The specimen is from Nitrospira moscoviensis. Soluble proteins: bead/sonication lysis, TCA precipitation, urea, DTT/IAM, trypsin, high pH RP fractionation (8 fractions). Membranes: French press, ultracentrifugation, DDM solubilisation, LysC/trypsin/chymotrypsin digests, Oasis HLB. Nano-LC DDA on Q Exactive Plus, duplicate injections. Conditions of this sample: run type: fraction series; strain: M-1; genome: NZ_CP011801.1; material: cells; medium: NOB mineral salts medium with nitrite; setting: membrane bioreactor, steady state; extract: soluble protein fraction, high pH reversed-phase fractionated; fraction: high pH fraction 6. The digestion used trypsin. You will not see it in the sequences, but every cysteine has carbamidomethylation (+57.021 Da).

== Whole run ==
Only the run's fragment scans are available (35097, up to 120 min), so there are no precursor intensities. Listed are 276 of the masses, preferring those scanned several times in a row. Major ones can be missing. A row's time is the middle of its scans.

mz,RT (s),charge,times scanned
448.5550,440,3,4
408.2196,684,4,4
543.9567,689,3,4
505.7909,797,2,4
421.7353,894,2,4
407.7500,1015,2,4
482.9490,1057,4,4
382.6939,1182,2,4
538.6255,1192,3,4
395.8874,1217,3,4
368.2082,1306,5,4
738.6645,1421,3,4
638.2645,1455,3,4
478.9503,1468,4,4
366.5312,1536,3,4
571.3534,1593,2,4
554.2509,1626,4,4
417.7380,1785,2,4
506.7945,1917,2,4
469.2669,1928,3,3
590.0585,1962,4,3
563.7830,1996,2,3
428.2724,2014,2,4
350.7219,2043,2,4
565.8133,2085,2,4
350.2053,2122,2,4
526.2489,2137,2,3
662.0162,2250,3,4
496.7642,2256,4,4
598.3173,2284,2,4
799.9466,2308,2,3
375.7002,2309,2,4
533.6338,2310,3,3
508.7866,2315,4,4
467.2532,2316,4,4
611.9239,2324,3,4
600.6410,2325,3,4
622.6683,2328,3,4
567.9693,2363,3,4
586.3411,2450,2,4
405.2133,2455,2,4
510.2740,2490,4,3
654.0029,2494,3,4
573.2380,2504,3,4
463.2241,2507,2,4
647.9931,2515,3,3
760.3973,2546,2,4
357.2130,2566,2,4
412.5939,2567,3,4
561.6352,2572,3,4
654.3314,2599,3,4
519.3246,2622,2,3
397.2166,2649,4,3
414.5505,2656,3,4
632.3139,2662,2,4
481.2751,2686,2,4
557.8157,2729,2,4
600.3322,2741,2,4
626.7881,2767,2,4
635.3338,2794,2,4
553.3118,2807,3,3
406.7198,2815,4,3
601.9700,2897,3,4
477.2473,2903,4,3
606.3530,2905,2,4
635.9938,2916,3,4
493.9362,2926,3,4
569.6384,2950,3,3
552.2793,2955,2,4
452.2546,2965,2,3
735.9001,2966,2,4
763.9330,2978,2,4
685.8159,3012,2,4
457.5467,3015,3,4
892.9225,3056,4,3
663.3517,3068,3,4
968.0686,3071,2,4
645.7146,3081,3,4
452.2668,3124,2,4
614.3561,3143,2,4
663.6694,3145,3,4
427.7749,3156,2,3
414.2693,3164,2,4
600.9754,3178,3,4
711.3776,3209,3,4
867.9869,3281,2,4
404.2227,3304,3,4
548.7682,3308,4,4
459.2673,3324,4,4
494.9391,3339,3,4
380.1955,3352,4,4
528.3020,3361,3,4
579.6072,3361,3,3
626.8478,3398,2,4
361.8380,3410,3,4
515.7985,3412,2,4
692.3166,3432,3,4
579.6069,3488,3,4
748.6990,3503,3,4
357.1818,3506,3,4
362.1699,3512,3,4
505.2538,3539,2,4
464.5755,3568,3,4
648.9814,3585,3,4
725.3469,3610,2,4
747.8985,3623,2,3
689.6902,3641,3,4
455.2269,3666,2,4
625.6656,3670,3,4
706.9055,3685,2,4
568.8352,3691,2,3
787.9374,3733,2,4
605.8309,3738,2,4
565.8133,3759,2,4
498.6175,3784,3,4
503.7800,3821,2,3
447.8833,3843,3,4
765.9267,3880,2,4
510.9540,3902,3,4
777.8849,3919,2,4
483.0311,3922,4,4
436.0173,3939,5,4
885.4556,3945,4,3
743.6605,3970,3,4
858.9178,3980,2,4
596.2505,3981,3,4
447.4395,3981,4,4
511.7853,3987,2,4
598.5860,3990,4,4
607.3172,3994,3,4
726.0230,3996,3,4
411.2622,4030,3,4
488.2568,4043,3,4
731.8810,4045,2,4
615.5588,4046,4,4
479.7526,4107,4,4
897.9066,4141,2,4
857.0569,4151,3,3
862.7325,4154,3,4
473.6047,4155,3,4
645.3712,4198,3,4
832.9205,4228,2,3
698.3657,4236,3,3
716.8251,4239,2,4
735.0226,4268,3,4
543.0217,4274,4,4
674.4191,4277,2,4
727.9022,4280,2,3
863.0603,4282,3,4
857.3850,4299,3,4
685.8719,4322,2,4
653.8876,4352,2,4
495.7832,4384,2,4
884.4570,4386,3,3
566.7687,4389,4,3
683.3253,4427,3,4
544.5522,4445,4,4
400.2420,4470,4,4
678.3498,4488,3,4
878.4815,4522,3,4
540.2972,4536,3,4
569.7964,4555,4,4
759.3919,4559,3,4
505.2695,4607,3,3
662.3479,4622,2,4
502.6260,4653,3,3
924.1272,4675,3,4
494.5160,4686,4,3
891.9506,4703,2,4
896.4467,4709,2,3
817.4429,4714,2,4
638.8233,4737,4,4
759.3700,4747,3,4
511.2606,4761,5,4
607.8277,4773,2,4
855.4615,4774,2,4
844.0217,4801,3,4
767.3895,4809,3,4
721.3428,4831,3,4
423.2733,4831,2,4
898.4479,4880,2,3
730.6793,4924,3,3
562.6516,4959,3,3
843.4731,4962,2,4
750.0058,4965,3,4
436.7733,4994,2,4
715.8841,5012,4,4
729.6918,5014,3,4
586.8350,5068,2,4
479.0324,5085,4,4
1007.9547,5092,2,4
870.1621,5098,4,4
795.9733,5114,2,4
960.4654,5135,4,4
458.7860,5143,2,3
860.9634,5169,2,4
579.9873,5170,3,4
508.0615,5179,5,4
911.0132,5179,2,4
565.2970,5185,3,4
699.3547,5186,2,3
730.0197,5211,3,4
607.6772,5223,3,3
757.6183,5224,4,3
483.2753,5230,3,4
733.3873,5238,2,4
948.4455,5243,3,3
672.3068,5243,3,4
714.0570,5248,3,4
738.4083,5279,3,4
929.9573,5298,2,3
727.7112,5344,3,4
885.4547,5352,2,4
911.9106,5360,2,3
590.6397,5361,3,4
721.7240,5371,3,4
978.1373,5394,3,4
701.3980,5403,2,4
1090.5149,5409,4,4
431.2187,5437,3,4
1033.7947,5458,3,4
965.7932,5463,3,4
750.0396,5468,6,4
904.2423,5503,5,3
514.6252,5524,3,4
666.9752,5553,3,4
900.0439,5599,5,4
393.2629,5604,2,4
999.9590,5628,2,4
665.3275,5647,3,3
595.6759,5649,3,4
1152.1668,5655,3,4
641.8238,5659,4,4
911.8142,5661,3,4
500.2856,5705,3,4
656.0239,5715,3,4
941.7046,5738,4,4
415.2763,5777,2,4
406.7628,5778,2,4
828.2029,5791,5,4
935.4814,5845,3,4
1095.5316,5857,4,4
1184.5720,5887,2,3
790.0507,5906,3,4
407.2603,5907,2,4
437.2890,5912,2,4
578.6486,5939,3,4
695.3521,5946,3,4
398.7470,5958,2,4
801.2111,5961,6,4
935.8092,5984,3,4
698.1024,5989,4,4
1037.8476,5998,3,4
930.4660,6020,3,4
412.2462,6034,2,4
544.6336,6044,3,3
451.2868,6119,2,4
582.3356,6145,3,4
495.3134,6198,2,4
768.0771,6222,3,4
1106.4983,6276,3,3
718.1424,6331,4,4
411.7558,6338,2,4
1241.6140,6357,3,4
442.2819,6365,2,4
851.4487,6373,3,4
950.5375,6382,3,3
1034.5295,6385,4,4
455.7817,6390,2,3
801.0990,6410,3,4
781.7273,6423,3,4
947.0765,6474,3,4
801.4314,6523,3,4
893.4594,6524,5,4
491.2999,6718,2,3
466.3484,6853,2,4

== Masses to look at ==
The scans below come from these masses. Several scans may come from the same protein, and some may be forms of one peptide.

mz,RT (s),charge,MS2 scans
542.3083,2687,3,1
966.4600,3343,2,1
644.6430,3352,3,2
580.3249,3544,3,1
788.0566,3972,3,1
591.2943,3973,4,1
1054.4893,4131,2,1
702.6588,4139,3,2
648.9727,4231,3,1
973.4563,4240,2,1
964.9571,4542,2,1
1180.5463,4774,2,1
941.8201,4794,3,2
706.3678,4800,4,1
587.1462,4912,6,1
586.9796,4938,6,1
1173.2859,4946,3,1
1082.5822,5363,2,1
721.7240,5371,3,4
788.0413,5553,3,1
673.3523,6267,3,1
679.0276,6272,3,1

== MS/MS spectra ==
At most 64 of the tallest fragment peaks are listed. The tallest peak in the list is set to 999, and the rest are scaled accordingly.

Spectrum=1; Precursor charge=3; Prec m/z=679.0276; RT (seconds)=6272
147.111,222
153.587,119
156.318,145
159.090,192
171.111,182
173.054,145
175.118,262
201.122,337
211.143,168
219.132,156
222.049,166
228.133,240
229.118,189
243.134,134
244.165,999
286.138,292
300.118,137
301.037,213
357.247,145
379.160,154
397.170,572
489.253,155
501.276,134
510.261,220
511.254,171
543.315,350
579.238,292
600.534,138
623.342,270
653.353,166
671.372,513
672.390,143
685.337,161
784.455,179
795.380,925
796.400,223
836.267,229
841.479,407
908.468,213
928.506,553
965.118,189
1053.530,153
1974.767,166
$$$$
Peak assignments:
147.111	y1 +K
244.165	y2 +P
357.247	y3 +L
543.315	y5 +AD
671.372	y6 +Q
784.455	y7 +L
841.479	y8 +G
928.506	y9 +S
228.133	y4-NH3++
653.353	y6-H2O
579.238	b6-NH3
286.138	internal LGD
300.118	internal PSD
397.170	internal PPSD
623.342	internal PPSDLL
First choice: QAPPSDLLGDLSGLQADLPK, probability 0.90
Protein: LysM domain-containing protein (NITMOv2_2298, A0A0K2GCW8)

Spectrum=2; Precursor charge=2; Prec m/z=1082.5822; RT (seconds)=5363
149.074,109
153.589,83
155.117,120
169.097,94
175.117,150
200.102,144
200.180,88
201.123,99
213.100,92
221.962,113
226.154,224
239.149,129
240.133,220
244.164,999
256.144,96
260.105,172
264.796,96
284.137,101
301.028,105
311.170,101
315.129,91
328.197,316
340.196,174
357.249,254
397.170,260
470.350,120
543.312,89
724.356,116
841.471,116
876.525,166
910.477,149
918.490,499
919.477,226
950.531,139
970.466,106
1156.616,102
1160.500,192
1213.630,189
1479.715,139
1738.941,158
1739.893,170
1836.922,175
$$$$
Peak assignments:
244.164	y2 +PK
357.249	y3 +L
543.312	y5 +AD
841.471	y8 +GLQ
1156.616	y11 +DLS
1213.630	y12 +G
1738.941	y17
918.490	y18++ +P
328.197	b3 +KQA
724.356	b7
950.531	b9 +LL
226.154	y2-H2O
239.149	b2-H2O
240.133	b2-NH3
311.170	b3-NH3
169.097	internal AP
200.102	internal QA
201.123	internal LS
315.129	internal QAD
397.170	internal PPSD
First choice: KQAPPSDLLGDLSGLQADLPK with an M+1 precursor, probability 0.90
Protein: LysM domain-containing protein (NITMOv2_2298, A0A0K2GCW8)

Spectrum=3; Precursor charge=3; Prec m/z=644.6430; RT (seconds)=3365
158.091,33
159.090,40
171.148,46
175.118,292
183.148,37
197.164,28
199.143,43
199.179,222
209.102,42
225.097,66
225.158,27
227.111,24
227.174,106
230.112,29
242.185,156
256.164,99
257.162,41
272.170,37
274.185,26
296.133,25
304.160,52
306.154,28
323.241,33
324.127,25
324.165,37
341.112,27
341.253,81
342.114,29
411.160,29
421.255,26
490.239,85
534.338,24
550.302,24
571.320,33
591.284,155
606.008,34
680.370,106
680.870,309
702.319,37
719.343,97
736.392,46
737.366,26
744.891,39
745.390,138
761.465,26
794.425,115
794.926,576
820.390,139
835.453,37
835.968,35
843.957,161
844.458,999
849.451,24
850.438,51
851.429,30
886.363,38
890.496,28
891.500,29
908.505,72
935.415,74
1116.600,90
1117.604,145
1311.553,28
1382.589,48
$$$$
Peak assignments:
175.118	y1 +R
304.160	y2 +E
490.239	y3 +W
591.284	y4 +T
719.343	y5 +Q
820.390	y6 +T
935.415	y7 +D
1311.553	y10 +DNF
1382.589	y11 +A
227.174	b2 +IL
736.392	b7
850.438	b8 +N
158.091	y1-NH3
702.319	y5-NH3
199.179	a2
296.133	internal SHA
306.154	internal VSH-H2O
324.127	internal HAD
324.165	internal VSH
411.160	internal SHAD
159.090	imm(W)
First choice: ILVSHADNFDTQTWER, probability 0.99
Protein: Aconitate hydratase A (acnA, A0A0K2G845)
Looks chimeric with: LKVVESRPEENLLFVR (3+), giving b2 242.185, y2 274.185, b3 341.253, y3 421.255, y4 534.338, y6 761.465, y9 1116.600

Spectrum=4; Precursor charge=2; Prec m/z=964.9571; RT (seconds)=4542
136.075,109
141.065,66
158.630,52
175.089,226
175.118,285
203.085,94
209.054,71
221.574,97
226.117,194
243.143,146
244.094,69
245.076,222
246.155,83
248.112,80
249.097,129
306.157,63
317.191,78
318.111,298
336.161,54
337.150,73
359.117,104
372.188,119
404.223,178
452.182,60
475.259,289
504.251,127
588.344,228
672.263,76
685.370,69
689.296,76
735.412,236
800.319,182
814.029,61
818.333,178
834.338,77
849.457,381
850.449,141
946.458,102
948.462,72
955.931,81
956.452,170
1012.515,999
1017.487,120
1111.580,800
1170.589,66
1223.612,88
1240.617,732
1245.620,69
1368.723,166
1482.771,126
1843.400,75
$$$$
Peak assignments:
175.118	y1 +R
246.155	y2 +A
317.191	y3 +A
404.223	y4 +S
475.259	y5 +A
588.344	y6 +L
735.412	y7 +F
849.457	y8 +N
1012.515	y9 +Y
1111.580	y10 +V
1240.617	y11 +E
1368.723	y12 +K
1482.771	y13 +N
203.085	b2 +AM
318.111	b3 +D
689.296	b6 +ENK
818.333	b7 +E
1223.612	y11-NH3
672.263	b6-NH3
800.319	b7-H2O
175.089	a2
956.452	prec-NH3++
243.143	internal NK
244.094	internal EN
245.076	internal DE
359.117	internal DEN
372.188	internal ENK
136.075	imm(Y)
First choice: AMDENKEVYNFLASAAR, probability 0.99
Protein: Aconitate hydratase A (acnA, A0A0K2G845)

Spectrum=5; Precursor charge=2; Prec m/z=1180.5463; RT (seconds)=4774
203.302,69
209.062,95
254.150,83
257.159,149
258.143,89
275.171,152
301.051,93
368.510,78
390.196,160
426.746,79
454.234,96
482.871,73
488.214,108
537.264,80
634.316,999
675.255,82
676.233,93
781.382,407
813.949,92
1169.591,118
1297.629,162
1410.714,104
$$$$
Peak assignments:
275.171	y2 +QK
390.196	y3 +D
537.264	y4 +F
634.316	y5 +P
781.382	y6 +F
1169.591	y10
1297.629	y12 +GA
1410.714	y13 +L
257.159	y2-H2O
258.143	y2-NH3
254.150	b3-H2O
675.255	b6-H2O
676.233	b6-NH3
488.214	internal PFDQ
First choice: GTICNM(+15.99)GAELGATTSVFPFDQK, probability 0.90
Protein: Aconitate hydratase A (acnA, A0A0K2G845)

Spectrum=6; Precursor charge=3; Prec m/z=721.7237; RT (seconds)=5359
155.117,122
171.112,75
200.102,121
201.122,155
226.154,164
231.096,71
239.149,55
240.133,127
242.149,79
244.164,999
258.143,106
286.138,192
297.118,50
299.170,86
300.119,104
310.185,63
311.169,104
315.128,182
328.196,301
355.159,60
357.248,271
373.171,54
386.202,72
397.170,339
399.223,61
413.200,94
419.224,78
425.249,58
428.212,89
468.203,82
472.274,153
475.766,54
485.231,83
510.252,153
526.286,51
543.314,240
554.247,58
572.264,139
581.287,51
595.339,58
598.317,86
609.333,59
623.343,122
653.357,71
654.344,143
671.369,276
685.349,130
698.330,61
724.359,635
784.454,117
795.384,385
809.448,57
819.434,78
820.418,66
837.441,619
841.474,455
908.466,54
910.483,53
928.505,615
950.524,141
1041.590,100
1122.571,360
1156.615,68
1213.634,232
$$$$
Against scan 1, the neutral mass is about 128.09 Da heavier. Recurring here: that scan's y2, y3, y5, y6, y7, y8 and y9.
Peak assignments:
244.164	y2 +PK
357.248	y3 +L
472.274	y4 +D
543.314	y5 +A
671.369	y6 +Q
784.454	y7 +L
841.474	y8 +G
928.505	y9 +S
1041.590	y10 +L
1156.615	y11 +D
1213.634	y12 +G
328.196	b3 +KQA
425.249	b4 +P
609.333	b6 +PS
724.359	b7 +D
837.441	b8 +L
419.224	b8++
950.524	b9 +L
475.766	b9++
1122.571	b11 +GD
226.154	y2-H2O
526.286	y5-NH3
653.357	y6-H2O
654.344	y6-NH3
598.317	y12-H2O++
239.149	b2-H2O
240.133	b2-NH3
310.185	b3-H2O
311.169	b3-NH3
819.434	b8-H2O
820.418	b8-NH3
809.448	a8
171.112	internal LG
200.102	internal QA
201.122	internal LS
242.149	internal LQ
258.143	internal LSG
286.138	internal LGD
299.170	internal GLQ
300.119	internal PSD
315.128	internal QAD
373.171	internal GDLS
386.202	internal SGLQ
397.170	internal PPSD
399.223	internal DLLG
413.200	internal PSDL
428.212	internal LQAD
510.252	internal PPSDL
First choice: KQAPPSDLLGDLSGLQADLPK, probability 0.99
Protein: LysM domain-containing protein (NITMOv2_2298, A0A0K2GCW8)

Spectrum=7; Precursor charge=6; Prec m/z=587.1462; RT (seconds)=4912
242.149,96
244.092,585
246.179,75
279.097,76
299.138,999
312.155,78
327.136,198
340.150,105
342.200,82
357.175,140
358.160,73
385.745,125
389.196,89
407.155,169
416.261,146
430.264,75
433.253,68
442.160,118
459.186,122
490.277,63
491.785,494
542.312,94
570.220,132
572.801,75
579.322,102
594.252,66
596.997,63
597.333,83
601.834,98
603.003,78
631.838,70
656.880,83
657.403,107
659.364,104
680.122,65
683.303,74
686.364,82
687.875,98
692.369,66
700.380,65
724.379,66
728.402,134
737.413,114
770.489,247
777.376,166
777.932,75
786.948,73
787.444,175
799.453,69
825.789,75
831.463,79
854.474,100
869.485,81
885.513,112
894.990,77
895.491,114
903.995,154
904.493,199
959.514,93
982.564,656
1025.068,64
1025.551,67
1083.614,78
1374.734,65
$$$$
Peak assignments:
430.264	y4
657.403	y6 +AR
770.489	y7 +L
385.745	y7++
885.513	y8 +D
982.564	y9 +P
491.785	y9++
1083.614	y10 +T
542.312	y10++
659.364	y12++ +PH
1374.734	y13 +G
687.875	y13++
737.413	y14++ +V
786.948	y15++ +V
903.995	y17++ +PH
603.003	y17+++
1025.068	y19++ +LE
831.463	y23+++
327.136	b2 +YY
442.160	b3 +D
570.220	b4 +Q
683.303	b5 +I
601.834	y11-H2O++
728.402	y14-H2O++
777.932	y15-H2O++
894.990	y17-H2O++
895.491	y17-NH3++
959.514	y18-H2O++
299.138	a2
242.149	internal QI
244.092	internal DQ
279.097	internal YD
340.150	internal EID-H2O
342.200	internal IVE
357.175	internal DQI
358.160	internal EID
407.155	internal YDQ
433.253	internal PHVV
490.277	internal PHVVG
787.444	y15++ M+1
904.493	y17++ M+1
First choice: YYDQIVEIDLSKLEPHVVGPHTPDLARPVSK with an M+2 precursor, probability 0.99
Protein: Aconitate hydratase A (acnA, A0A0K2G845)

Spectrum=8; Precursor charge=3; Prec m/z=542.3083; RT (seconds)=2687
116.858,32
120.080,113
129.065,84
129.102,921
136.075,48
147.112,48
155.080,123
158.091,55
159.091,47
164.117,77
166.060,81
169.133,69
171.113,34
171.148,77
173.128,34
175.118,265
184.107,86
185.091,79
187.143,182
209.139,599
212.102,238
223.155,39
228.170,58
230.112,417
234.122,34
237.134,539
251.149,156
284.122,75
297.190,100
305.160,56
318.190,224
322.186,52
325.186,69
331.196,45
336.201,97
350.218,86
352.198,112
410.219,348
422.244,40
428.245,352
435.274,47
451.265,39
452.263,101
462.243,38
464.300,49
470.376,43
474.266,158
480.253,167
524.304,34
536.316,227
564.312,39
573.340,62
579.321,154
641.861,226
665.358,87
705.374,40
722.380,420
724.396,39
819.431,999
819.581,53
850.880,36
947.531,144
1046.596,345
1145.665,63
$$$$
Peak assignments:
175.118	y1 +R
322.186	y2 +F
435.274	y3 +L
536.316	y4 +T
665.358	y5 +E
722.380	y6 +G
819.431	y7 +P
410.219	y7++
947.531	y8 +K
474.266	y8++
1046.596	y9 +V
1145.665	y10 +V
573.340	y10++
641.861	y11++ +H
129.065	b2 +GA
230.112	b3 +T
480.253	b5 +IH
579.321	b6 +V
158.091	y1-NH3
305.160	y2-NH3
212.102	b3-H2O
325.186	b4-H2O
462.243	b5-H2O
452.263	a5
155.080	internal PG
209.139	internal HV-CO
223.155	internal IH-CO
228.170	internal VK
237.134	internal HV
251.149	internal IH
284.122	internal PGE
336.201	internal HVV
350.218	internal IHV
352.198	internal TIH
451.265	internal TIHV
120.080	imm(F)
First choice: GATIHVVKPGETLFR, probability 0.99
Protein: LysM domain-containing protein (NITMOv2_2298, A0A0K2GCW8)

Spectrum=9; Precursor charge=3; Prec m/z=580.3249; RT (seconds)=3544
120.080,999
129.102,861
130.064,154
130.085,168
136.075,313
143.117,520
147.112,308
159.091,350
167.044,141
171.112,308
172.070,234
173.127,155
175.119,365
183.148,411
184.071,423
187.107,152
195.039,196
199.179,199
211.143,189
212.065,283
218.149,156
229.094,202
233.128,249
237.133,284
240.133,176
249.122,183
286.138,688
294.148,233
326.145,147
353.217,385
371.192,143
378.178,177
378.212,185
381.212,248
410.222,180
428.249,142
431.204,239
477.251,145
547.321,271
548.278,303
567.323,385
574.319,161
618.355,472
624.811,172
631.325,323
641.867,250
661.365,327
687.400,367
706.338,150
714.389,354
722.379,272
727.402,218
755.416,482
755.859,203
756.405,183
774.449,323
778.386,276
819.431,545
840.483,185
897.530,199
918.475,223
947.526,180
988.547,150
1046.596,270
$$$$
Peak assignments:
175.119	y1 +R
722.379	y6
819.431	y7 +P
410.222	y7++
947.526	y8 +K
1046.596	y9 +V
641.867	y11++ +HV
172.070	b2 +(+43.01)-AG
326.145	b4-H2O
574.319	prec-H2O+++
120.080	imm(F)
First choice: (+43.01)-AGATIHVVKPGETLFR, probability 0.35
Protein: LysM domain-containing protein (NITMOv2_2298, A0A0K2GCW8), if the peptide is right

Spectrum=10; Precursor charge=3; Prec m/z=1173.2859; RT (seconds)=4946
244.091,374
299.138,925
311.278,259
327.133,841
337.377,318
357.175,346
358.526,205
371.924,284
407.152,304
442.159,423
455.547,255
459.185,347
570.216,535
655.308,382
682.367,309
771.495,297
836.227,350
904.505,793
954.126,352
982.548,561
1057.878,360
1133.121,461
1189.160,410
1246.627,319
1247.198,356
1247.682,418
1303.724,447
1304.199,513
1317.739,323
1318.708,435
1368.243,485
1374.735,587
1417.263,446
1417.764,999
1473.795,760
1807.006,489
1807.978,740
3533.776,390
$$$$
Peak assignments:
982.548	y9
1317.739	y12 +PHT
1374.735	y13 +G
1473.795	y14 +V
1807.006	y17 +PHV
1189.160	y22++
1417.263	y26++
327.133	b2 +YY
442.159	b3 +D
570.216	b4 +Q
299.138	a2
357.175	internal DQI
407.152	internal YDQ
1417.764	y26++ M+1
First choice: YYDQIVEIDLSKLEPHVVGPHTPDLARPVSK with an M+2 precursor, probability 0.90
Protein: Aconitate hydratase A (acnA, A0A0K2G845)

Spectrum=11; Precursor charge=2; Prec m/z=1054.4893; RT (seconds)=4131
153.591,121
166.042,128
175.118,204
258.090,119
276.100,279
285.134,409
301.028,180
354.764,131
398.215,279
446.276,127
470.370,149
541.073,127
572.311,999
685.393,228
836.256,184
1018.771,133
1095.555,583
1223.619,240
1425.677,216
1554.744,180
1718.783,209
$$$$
Peak assignments:
175.118	y1 +R
572.311	y5
685.393	y6 +L
1095.555	y9 +SWH
1223.619	y11 +GA
1425.677	y13 +SD
276.100	b3 +GMS
258.090	b3-H2O
First choice: GMSLYESDGASWHLPTQAR with an M+2 precursor, probability 0.90
Protein: D-beta-D-heptose 7-phosphate kinase, domain I of bifunctional protein HldE (rfaEa, A0A0K2GFG7)

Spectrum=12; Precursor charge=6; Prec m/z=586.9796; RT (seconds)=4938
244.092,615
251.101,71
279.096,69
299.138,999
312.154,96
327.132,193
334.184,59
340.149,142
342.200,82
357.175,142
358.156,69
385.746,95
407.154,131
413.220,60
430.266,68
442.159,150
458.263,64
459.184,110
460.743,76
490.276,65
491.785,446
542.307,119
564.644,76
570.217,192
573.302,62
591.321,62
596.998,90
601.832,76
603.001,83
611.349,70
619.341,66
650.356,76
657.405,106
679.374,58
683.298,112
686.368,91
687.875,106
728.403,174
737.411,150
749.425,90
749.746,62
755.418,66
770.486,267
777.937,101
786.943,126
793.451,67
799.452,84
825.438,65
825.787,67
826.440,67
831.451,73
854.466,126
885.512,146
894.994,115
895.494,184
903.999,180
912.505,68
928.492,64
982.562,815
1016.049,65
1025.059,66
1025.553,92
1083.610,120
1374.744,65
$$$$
Peak assignments:
430.266	y4
657.405	y6 +AR
770.486	y7 +L
385.746	y7++
885.512	y8 +D
982.562	y9 +P
491.785	y9++
1083.610	y10 +T
542.307	y10++
1374.744	y13 +GPH
687.875	y13++
737.411	y14++ +V
786.943	y15++ +V
903.999	y17++ +PH
603.001	y17+++
1025.059	y19++ +LE
755.418	y21+++ +SK
831.451	y23+++ +DL
327.132	b2 +YY
442.159	b3 +D
570.217	b4 +Q
683.298	b5 +I
601.832	y11-H2O++
650.356	y12-H2O++
728.403	y14-H2O++
777.937	y15-H2O++
894.994	y17-H2O++
1016.049	y19-H2O++
299.138	a2
244.092	internal DQ
251.101	internal YD-CO
279.096	internal YD
334.184	internal PHV
342.200	internal IVE
357.175	internal DQI
407.154	internal YDQ
490.276	internal PHVVG
895.494	y17-H2O++ M+1
1025.553	y19++ M+1
First choice: YYDQIVEIDLSKLEPHVVGPHTPDLARPVSK with an M+1 precursor, probability 0.99
Protein: Aconitate hydratase A (acnA, A0A0K2G845)

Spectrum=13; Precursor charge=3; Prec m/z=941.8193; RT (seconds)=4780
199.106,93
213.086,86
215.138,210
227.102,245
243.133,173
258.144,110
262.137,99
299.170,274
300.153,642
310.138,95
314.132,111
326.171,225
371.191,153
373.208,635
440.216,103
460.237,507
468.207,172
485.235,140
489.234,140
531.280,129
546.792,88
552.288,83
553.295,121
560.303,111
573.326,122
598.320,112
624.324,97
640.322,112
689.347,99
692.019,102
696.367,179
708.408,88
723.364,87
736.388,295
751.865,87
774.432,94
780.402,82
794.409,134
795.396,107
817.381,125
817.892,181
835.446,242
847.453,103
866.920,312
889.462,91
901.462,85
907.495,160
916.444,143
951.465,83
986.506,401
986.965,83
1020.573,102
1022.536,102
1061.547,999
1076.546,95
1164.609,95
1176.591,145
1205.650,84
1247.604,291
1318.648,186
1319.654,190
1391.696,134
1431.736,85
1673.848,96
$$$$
Peak assignments:
373.208	y3 +PEK
460.237	y4 +S
573.326	y5 +L
736.388	y6 +Y
835.446	y7 +V
1061.547	y9 +PE
531.280	y9++
1176.591	y10 +D
1247.604	y11 +A
1318.648	y12 +A
1431.736	y13 +L
1673.848	y15 +EL
300.153	b3 +ADL
371.191	b4 +A
485.235	b5 +N
598.320	b6 +L
696.367	b13++
258.144	y2-H2O
468.207	b5-NH3
780.402	b8-NH3
199.106	internal PE-CO
213.086	internal DP
215.138	internal EL-CO
227.102	internal PE
243.133	internal EL
299.170	internal LAN
314.132	internal SPE
326.171	internal PEV
489.234	internal PEVY
689.347	internal PEVYLS
1319.654	y12 M+1
First choice: ADLANLAQSHKELLAADPEVYLSPEK with an M+1 precursor, probability 0.99
Protein: Aconitate hydratase A (acnA, A0A0K2G845)

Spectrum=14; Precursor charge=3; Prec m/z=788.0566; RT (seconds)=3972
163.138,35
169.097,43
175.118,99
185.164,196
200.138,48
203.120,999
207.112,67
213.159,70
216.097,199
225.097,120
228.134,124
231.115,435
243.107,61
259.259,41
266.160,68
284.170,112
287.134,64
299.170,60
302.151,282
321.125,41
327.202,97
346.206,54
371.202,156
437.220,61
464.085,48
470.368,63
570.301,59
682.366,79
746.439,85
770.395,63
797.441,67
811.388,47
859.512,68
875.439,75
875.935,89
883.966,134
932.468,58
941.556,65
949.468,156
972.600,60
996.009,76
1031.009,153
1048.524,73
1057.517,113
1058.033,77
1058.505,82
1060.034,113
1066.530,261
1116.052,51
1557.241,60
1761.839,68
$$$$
Peak assignments:
284.170	y2 +HK
371.202	y3 +S
570.301	y5 +AQ
797.441	y7 +NL
770.395	y14++
883.966	y16++ +NI
949.468	y17++ +M
1031.009	y18++ +Y
1066.530	y19++ +A
1116.052	y20++ +V
231.115	b2 +MV
302.151	b3 +A
932.468	b17++
266.160	y2-H2O
875.439	y16-NH3++
1057.517	y19-H2O++
1058.033	y19-NH3++
203.120	a2
200.138	internal NI-CO
216.097	internal QS
225.097	internal SH
228.134	internal NI
287.134	internal AQS
299.170	internal LAN
875.935	y16-NH3++ M+1
First choice: MVAYMNITDRADLANLAQSHK, probability 0.99
Protein: Aconitate hydratase A (acnA, A0A0K2G845)

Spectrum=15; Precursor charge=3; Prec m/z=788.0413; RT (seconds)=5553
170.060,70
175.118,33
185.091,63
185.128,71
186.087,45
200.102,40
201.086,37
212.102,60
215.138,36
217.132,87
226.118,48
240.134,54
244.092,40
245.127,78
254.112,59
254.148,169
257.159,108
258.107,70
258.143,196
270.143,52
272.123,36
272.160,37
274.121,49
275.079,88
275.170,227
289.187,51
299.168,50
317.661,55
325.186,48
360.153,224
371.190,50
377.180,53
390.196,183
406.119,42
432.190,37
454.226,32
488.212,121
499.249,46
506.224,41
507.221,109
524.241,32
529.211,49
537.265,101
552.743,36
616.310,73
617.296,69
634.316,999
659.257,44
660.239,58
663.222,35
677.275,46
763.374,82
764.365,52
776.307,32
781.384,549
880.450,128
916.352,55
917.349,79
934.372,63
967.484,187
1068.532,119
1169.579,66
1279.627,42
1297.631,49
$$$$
Peak assignments:
275.170	y2 +QK
390.196	y3 +D
537.265	y4 +F
634.316	y5 +P
317.661	y5++
781.384	y6 +F
880.450	y7 +V
967.484	y8 +S
1068.532	y9 +T
1169.579	y10 +T
1297.631	y12 +GA
272.160	b3 +GTI
432.190	b4 +C
257.159	y2-H2O
258.143	y2-NH3
616.310	y5-H2O
617.296	y5-NH3
763.374	y6-H2O
764.365	y6-NH3
1279.627	y12-H2O
254.148	b3-H2O
529.211	b5-NH3
201.086	internal AE
215.138	internal TI
217.132	internal FP-CO
244.092	internal DQ
245.127	internal FP
258.107	internal GAE
274.121	internal IC
275.079	internal CN
360.153	internal PFD
371.190	internal GAEL
488.212	internal PFDQ
507.221	internal FPFD
First choice: GTICNM(+15.99)GAELGATTSVFPFDQK with an M+2 precursor, probability 0.85
Protein: Aconitate hydratase A (acnA, A0A0K2G845)

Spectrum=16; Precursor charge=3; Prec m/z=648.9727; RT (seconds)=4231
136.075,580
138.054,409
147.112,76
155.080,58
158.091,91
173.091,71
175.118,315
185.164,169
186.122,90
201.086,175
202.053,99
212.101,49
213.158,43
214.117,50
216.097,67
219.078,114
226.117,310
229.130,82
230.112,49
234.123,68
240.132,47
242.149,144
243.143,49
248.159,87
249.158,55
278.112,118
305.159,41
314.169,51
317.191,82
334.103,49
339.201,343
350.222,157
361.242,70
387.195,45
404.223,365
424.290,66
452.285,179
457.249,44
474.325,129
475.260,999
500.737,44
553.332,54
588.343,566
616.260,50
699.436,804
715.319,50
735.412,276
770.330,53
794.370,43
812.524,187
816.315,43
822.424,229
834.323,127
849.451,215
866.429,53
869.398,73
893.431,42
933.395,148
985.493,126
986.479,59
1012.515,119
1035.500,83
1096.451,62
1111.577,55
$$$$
Against scan 4, this peptide measures about 16.00 Da heavier. Recurring here: that scan's y3, y4, y5, y6, y7, y8, y9 and y10. Shifted by that mass: scan 4's b2 to 219.078, b3 to 334.103, b7 to 834.323.
Peak assignments:
175.118	y1 +R
317.191	y3 +AA
404.223	y4 +S
475.260	y5 +A
588.343	y6 +L
735.412	y7 +F
849.451	y8 +N
1012.515	y9 +Y
1111.577	y10 +V
219.078	b2 +AM(+15.99)
334.103	b3 +D
834.323	b7
933.395	b8 +V
1096.451	b9 +Y
158.091	y1-NH3
229.130	y2-NH3
387.195	y4-NH3
457.249	y5-H2O
155.080	b2-CH4SO
770.330	b7-CH4SO
816.315	b7-H2O
869.398	b8-CH4SO
212.101	internal ASA-H2O
230.112	internal ASA
243.143	internal NK
278.112	internal YN
136.075	imm(Y)
First choice: AM(+15.99)DENKEVYNFLASAAR, probability 0.99
Protein: Aconitate hydratase A (acnA, A0A0K2G845)
Looks chimeric with: IQKFDTSTNVLPQLLTK (3+), giving y1 147.112, b2 242.149, y2 248.159, y3 361.242, y4 474.325, y6 699.436, y7 812.524, b9 1035.500

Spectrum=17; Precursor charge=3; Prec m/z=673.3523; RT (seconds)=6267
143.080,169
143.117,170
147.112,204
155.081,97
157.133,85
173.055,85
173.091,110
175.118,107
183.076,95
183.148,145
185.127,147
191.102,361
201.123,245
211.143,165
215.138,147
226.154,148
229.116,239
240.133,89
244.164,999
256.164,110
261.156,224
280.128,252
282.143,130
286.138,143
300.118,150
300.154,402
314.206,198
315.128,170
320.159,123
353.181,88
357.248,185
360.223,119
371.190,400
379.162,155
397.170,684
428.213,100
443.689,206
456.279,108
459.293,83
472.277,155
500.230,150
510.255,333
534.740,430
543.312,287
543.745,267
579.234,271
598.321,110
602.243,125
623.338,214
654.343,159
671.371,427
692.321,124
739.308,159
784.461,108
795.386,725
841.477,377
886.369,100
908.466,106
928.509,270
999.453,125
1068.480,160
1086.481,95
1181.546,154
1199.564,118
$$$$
Relative to scan 1, this peptide measures about 17.03 Da lighter. Shared peaks include that scan's y1, y2, y3, y5, y6, y7, y8 and y9.
Peak assignments:
147.112	y1 +K
244.164	y2 +P
357.248	y3 +L
472.277	y4 +D
543.312	y5 +A
671.371	y6 +Q
784.461	y7 +L
841.477	y8 +G
928.509	y9 +S
183.076	b2 +(-17.03)-QA
280.128	b3 +P
579.234	b6 +PSD
692.321	b7 +L
226.154	y2-H2O
654.343	y6-NH3
598.321	y12-H2O++
155.081	a2
282.143	internal PPS
286.138	internal LGD
300.118	internal PSD
300.154	internal ADL
315.128	internal QAD
353.181	internal APPS
397.170	internal PPSD
428.213	internal LQAD
510.255	internal PPSDL
623.338	internal PPSDLL
First choice: (-17.03)-QAPPSDLLGDLSGLQADLPK, probability 0.99
Protein: LysM domain-containing protein (NITMOv2_2298, A0A0K2GCW8)

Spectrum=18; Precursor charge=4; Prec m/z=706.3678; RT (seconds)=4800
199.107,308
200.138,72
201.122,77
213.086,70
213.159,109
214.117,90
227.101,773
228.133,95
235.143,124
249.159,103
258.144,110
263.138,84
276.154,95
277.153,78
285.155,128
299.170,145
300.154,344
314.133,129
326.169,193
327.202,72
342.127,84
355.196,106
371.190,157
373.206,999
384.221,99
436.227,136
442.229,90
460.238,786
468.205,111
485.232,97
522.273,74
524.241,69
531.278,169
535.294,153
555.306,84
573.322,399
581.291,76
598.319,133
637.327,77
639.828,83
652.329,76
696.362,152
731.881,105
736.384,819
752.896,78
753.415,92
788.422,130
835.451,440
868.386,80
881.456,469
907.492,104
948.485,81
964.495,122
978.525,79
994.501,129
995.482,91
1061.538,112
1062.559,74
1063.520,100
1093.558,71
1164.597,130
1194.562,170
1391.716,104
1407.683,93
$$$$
Peak assignments:
276.154	y2 +EK
373.206	y3 +P
460.238	y4 +S
573.322	y5 +L
736.384	y6 +Y
835.451	y7 +V
964.495	y8 +E
1061.538	y9 +P
531.278	y9++
300.154	b3 +ADL
371.190	b4 +A
485.232	b5 +N
598.319	b6 +L
639.828	b12++
1391.716	b13 +L
696.362	b13++
788.422	b15++ +LA
881.456	b17++ +AD
994.501	b19++ +PE
258.144	y2-H2O
355.196	y3-H2O
442.229	y4-H2O
555.306	y5-H2O
522.273	y9-H2O++
468.205	b5-NH3
581.291	b6-NH3
652.329	b7-NH3
199.107	internal PE-CO
200.138	internal NL-CO
201.122	internal LS
213.086	internal DP
227.101	internal PE
228.133	internal NL
235.143	internal VY-CO
249.159	internal YL-CO
263.138	internal VY
277.153	internal YL
299.170	internal LAN
314.133	internal SPE
326.169	internal PEV
342.127	internal DPE
First choice: ADLANLAQSHKELLAADPEVYLSPEK, probability 0.99
Protein: Aconitate hydratase A (acnA, A0A0K2G845)

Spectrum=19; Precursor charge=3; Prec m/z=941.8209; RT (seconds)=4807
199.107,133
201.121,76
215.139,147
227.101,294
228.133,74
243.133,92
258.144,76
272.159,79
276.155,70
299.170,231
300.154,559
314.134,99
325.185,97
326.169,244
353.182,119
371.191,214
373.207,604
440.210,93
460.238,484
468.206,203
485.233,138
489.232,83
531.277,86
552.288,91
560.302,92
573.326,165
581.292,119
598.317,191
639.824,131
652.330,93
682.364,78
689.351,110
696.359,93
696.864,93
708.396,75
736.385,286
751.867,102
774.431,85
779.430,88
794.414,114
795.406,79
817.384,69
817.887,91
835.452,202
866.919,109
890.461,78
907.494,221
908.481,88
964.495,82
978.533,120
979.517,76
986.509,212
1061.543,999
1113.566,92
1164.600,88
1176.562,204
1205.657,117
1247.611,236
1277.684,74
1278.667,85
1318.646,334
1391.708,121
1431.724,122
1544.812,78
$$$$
Peak assignments:
276.155	y2 +EK
373.207	y3 +P
460.238	y4 +S
573.326	y5 +L
736.385	y6 +Y
835.452	y7 +V
964.495	y8 +E
1061.543	y9 +P
531.277	y9++
1247.611	y11 +AD
1318.646	y12 +A
1431.724	y13 +L
1544.812	y14 +L
300.154	b3 +ADL
371.191	b4 +A
485.233	b5 +N
598.317	b6 +L
639.824	b12++
696.359	b13++ +L
258.144	y2-H2O
353.182	b4-H2O
468.206	b5-NH3
581.292	b6-NH3
652.330	b7-NH3
272.159	a3
199.107	internal PE-CO
201.121	internal LS
215.139	internal EL-CO
227.101	internal PE
228.133	internal NL
243.133	internal EL
299.170	internal LAN
314.134	internal SPE
326.169	internal PEV
489.232	internal PEVY
689.351	internal PEVYLS
696.864	b13++ M+1
First choice: ADLANLAQSHKELLAADPEVYLSPEK with an M+1 precursor, probability 0.99
Protein: Aconitate hydratase A (acnA, A0A0K2G845)

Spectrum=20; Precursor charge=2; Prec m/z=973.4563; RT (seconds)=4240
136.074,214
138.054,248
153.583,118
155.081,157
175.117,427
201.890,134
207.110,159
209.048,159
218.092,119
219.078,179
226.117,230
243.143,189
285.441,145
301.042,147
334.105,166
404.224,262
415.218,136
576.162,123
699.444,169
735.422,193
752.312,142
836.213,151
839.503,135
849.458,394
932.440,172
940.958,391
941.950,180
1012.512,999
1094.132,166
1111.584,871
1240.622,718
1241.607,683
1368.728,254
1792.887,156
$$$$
Peak assignments:
175.117	y1 +R
404.224	y4 +SAA
735.422	y7 +FLA
849.458	y8 +N
1012.512	y9 +Y
1111.584	y10 +V
1240.622	y11 +E
1368.728	y12 +K
219.078	b2 +AM(+15.99)
334.105	b3 +D
155.081	b2-CH4SO
940.958	prec-CH4SO++
243.143	internal NK
136.074	imm(Y)
First choice: AM(+15.99)DENKEVYNFLASAAR with an M+1 precursor, probability 0.98
Protein: Aconitate hydratase A (acnA, A0A0K2G845)

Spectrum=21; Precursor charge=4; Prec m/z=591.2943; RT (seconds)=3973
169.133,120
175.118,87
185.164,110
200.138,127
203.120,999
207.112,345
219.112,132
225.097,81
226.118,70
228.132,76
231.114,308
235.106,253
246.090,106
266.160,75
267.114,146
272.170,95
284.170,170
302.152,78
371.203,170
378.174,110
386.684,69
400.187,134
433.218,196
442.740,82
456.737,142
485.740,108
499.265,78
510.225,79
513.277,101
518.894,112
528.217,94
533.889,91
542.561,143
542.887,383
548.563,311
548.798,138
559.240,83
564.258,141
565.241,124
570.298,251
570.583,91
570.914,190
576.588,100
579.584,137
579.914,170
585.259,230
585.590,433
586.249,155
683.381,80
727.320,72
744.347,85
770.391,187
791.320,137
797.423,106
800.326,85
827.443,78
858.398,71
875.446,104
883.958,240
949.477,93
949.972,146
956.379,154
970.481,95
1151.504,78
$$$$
Same neutral mass as scan 14, in a different charge state and at about the same time. The peaks in common include that scan's b3, y2, y3, y5, y7, y14++, y16++ and y17++.
Peak assignments:
284.170	y2 +HK
371.203	y3 +S
499.265	y4 +Q
570.298	y5 +A
683.381	y6 +L
797.423	y7 +N
770.391	y14++
883.958	y16++ +NI
949.477	y17++ +M
231.114	b2 +MV
302.152	b3 +A
266.160	y2-H2O
875.446	y16-NH3++
203.120	a2
949.972	y17++ M+1
First choice: MVAYMNITDRADLANLAQSHK, probability 0.99
Protein: Aconitate hydratase A (acnA, A0A0K2G845)

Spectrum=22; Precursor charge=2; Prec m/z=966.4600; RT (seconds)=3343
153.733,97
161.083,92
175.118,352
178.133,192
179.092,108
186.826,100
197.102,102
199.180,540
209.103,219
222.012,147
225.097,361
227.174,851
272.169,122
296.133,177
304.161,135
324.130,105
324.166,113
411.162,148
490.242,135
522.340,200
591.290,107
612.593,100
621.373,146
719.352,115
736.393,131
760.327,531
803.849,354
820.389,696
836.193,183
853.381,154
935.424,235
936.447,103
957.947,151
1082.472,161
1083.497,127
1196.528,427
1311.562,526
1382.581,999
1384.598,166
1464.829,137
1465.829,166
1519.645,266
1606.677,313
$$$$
The same neutral mass as scan 3, at another charge and at about the same time. Recurring here: that scan's y2, y3, y4, y5, y6, y7, y10 and y11.
Peak assignments:
175.118	y1 +R
304.161	y2 +E
490.242	y3 +W
591.290	y4 +T
719.352	y5 +Q
820.389	y6 +T
935.424	y7 +D
1082.472	y8 +F
1196.528	y9 +N
1311.562	y10 +D
1382.581	y11 +A
1519.645	y12 +H
760.327	y12++
1606.677	y13 +S
803.849	y13++
853.381	y14++ +V
227.174	b2 +IL
621.373	b6
736.393	b7 +D
199.180	a2
957.947	prec-NH3++
197.102	internal SH-CO
209.103	internal HA
225.097	internal SH
296.133	internal SHA
324.130	internal HAD
324.166	internal VSH
411.162	internal SHAD
First choice: ILVSHADNFDTQTWER, probability 0.99
Protein: Aconitate hydratase A (acnA, A0A0K2G845)

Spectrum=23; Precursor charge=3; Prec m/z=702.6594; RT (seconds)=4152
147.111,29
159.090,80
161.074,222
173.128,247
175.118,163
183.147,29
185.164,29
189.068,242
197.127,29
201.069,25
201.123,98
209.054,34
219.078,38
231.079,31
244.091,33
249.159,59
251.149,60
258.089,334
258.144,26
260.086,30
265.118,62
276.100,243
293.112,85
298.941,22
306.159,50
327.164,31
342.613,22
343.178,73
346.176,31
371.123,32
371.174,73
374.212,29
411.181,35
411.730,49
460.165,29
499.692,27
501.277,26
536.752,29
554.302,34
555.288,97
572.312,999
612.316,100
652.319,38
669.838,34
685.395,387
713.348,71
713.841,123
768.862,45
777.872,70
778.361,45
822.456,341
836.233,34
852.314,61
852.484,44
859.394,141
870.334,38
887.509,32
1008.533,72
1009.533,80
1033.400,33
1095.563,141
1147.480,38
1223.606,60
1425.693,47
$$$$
Peak assignments:
175.118	y1 +R
374.212	y3 +QA
572.312	y5 +PT
685.395	y6 +L
822.456	y7 +H
411.730	y7++
1008.533	y8 +W
1095.563	y9 +S
612.316	y11++ +GA
1425.693	y13 +SD
713.348	y13++
777.872	y14++ +E
859.394	y15++ +Y
189.068	b2 +GM
276.100	b3 +S
554.302	y5-H2O
555.288	y5-NH3
768.862	y14-H2O++
258.089	b3-H2O
371.174	b4-H2O
161.074	a2
173.128	internal SL-CO
201.069	internal MS-H2O
201.123	internal SL
219.078	internal MS
244.091	internal DGA
251.149	internal HL
260.086	internal SDG
265.118	internal YE-CO
293.112	internal YE
327.164	internal PTQ
159.090	imm(W)
1009.533	y8 M+1
First choice: GMSLYESDGASWHLPTQAR, probability 0.99
Protein: D-beta-D-heptose 7-phosphate kinase, domain I of bifunctional protein HldE (rfaEa, A0A0K2GFG7)

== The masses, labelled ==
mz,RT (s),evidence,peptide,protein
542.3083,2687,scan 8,GATIHVVKPGETLFR,LysM domain-containing protein (A0A0K2GCW8)
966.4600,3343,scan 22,ILVSHADNFDTQTWER,acnA
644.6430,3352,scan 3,ILVSHADNFDTQTWER,acnA
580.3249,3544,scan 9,(+43.01)-AGATIHVVKPGETLFR (only a guess),"LysM domain-containing protein (A0A0K2GCW8), if the peptide is right"
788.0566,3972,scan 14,MVAYMNITDRADLANLAQSHK,acnA
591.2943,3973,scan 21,MVAYMNITDRADLANLAQSHK,acnA
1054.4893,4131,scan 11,GMSLYESDGASWHLPTQAR with an M+2 precursor,rfaEa
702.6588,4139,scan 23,GMSLYESDGASWHLPTQAR,rfaEa
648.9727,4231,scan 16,AM(+15.99)DENKEVYNFLASAAR,acnA
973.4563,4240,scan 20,AM(+15.99)DENKEVYNFLASAAR with an M+1 precursor,acnA
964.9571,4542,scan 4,AMDENKEVYNFLASAAR,acnA
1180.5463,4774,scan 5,GTICNM(+15.99)GAELGATTSVFPFDQK,acnA
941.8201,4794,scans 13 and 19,ADLANLAQSHKELLAADPEVYLSPEK with an M+1 precursor,acnA
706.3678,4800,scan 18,ADLANLAQSHKELLAADPEVYLSPEK,acnA
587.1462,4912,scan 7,YYDQIVEIDLSKLEPHVVGPHTPDLARPVSK with an M+2 precursor,acnA
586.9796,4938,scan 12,YYDQIVEIDLSKLEPHVVGPHTPDLARPVSK with an M+1 precursor,acnA
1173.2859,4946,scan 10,YYDQIVEIDLSKLEPHVVGPHTPDLARPVSK with an M+2 precursor,acnA
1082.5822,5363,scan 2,KQAPPSDLLGDLSGLQADLPK with an M+1 precursor,LysM domain-containing protein (A0A0K2GCW8)
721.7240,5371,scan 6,KQAPPSDLLGDLSGLQADLPK,LysM domain-containing protein (A0A0K2GCW8)
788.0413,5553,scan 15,GTICNM(+15.99)GAELGATTSVFPFDQK with an M+2 precursor,acnA
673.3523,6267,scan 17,(-17.03)-QAPPSDLLGDLSGLQADLPK,LysM domain-containing protein (A0A0K2GCW8)
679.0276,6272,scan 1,QAPPSDLLGDLSGLQADLPK,LysM domain-containing protein (A0A0K2GCW8)

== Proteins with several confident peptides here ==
- Scans 1, 2, 6, 8 and 17: 3 peptides of LysM domain-containing protein (NITMOv2_2298, A0A0K2GCW8). These scans cover residues 130-150 and 170-184 of its 218 residues. Scan 9 may belong here too.
- Scans 3, 4, 5, 7, 10, 12, 13, 14, 15, 16, 18, 19, 20, 21 and 22: 6 peptides of Aconitate hydratase A (acnA, A0A0K2G845). These scans cover residues 34-49, 108-124 and 246-334 of its 748 residues.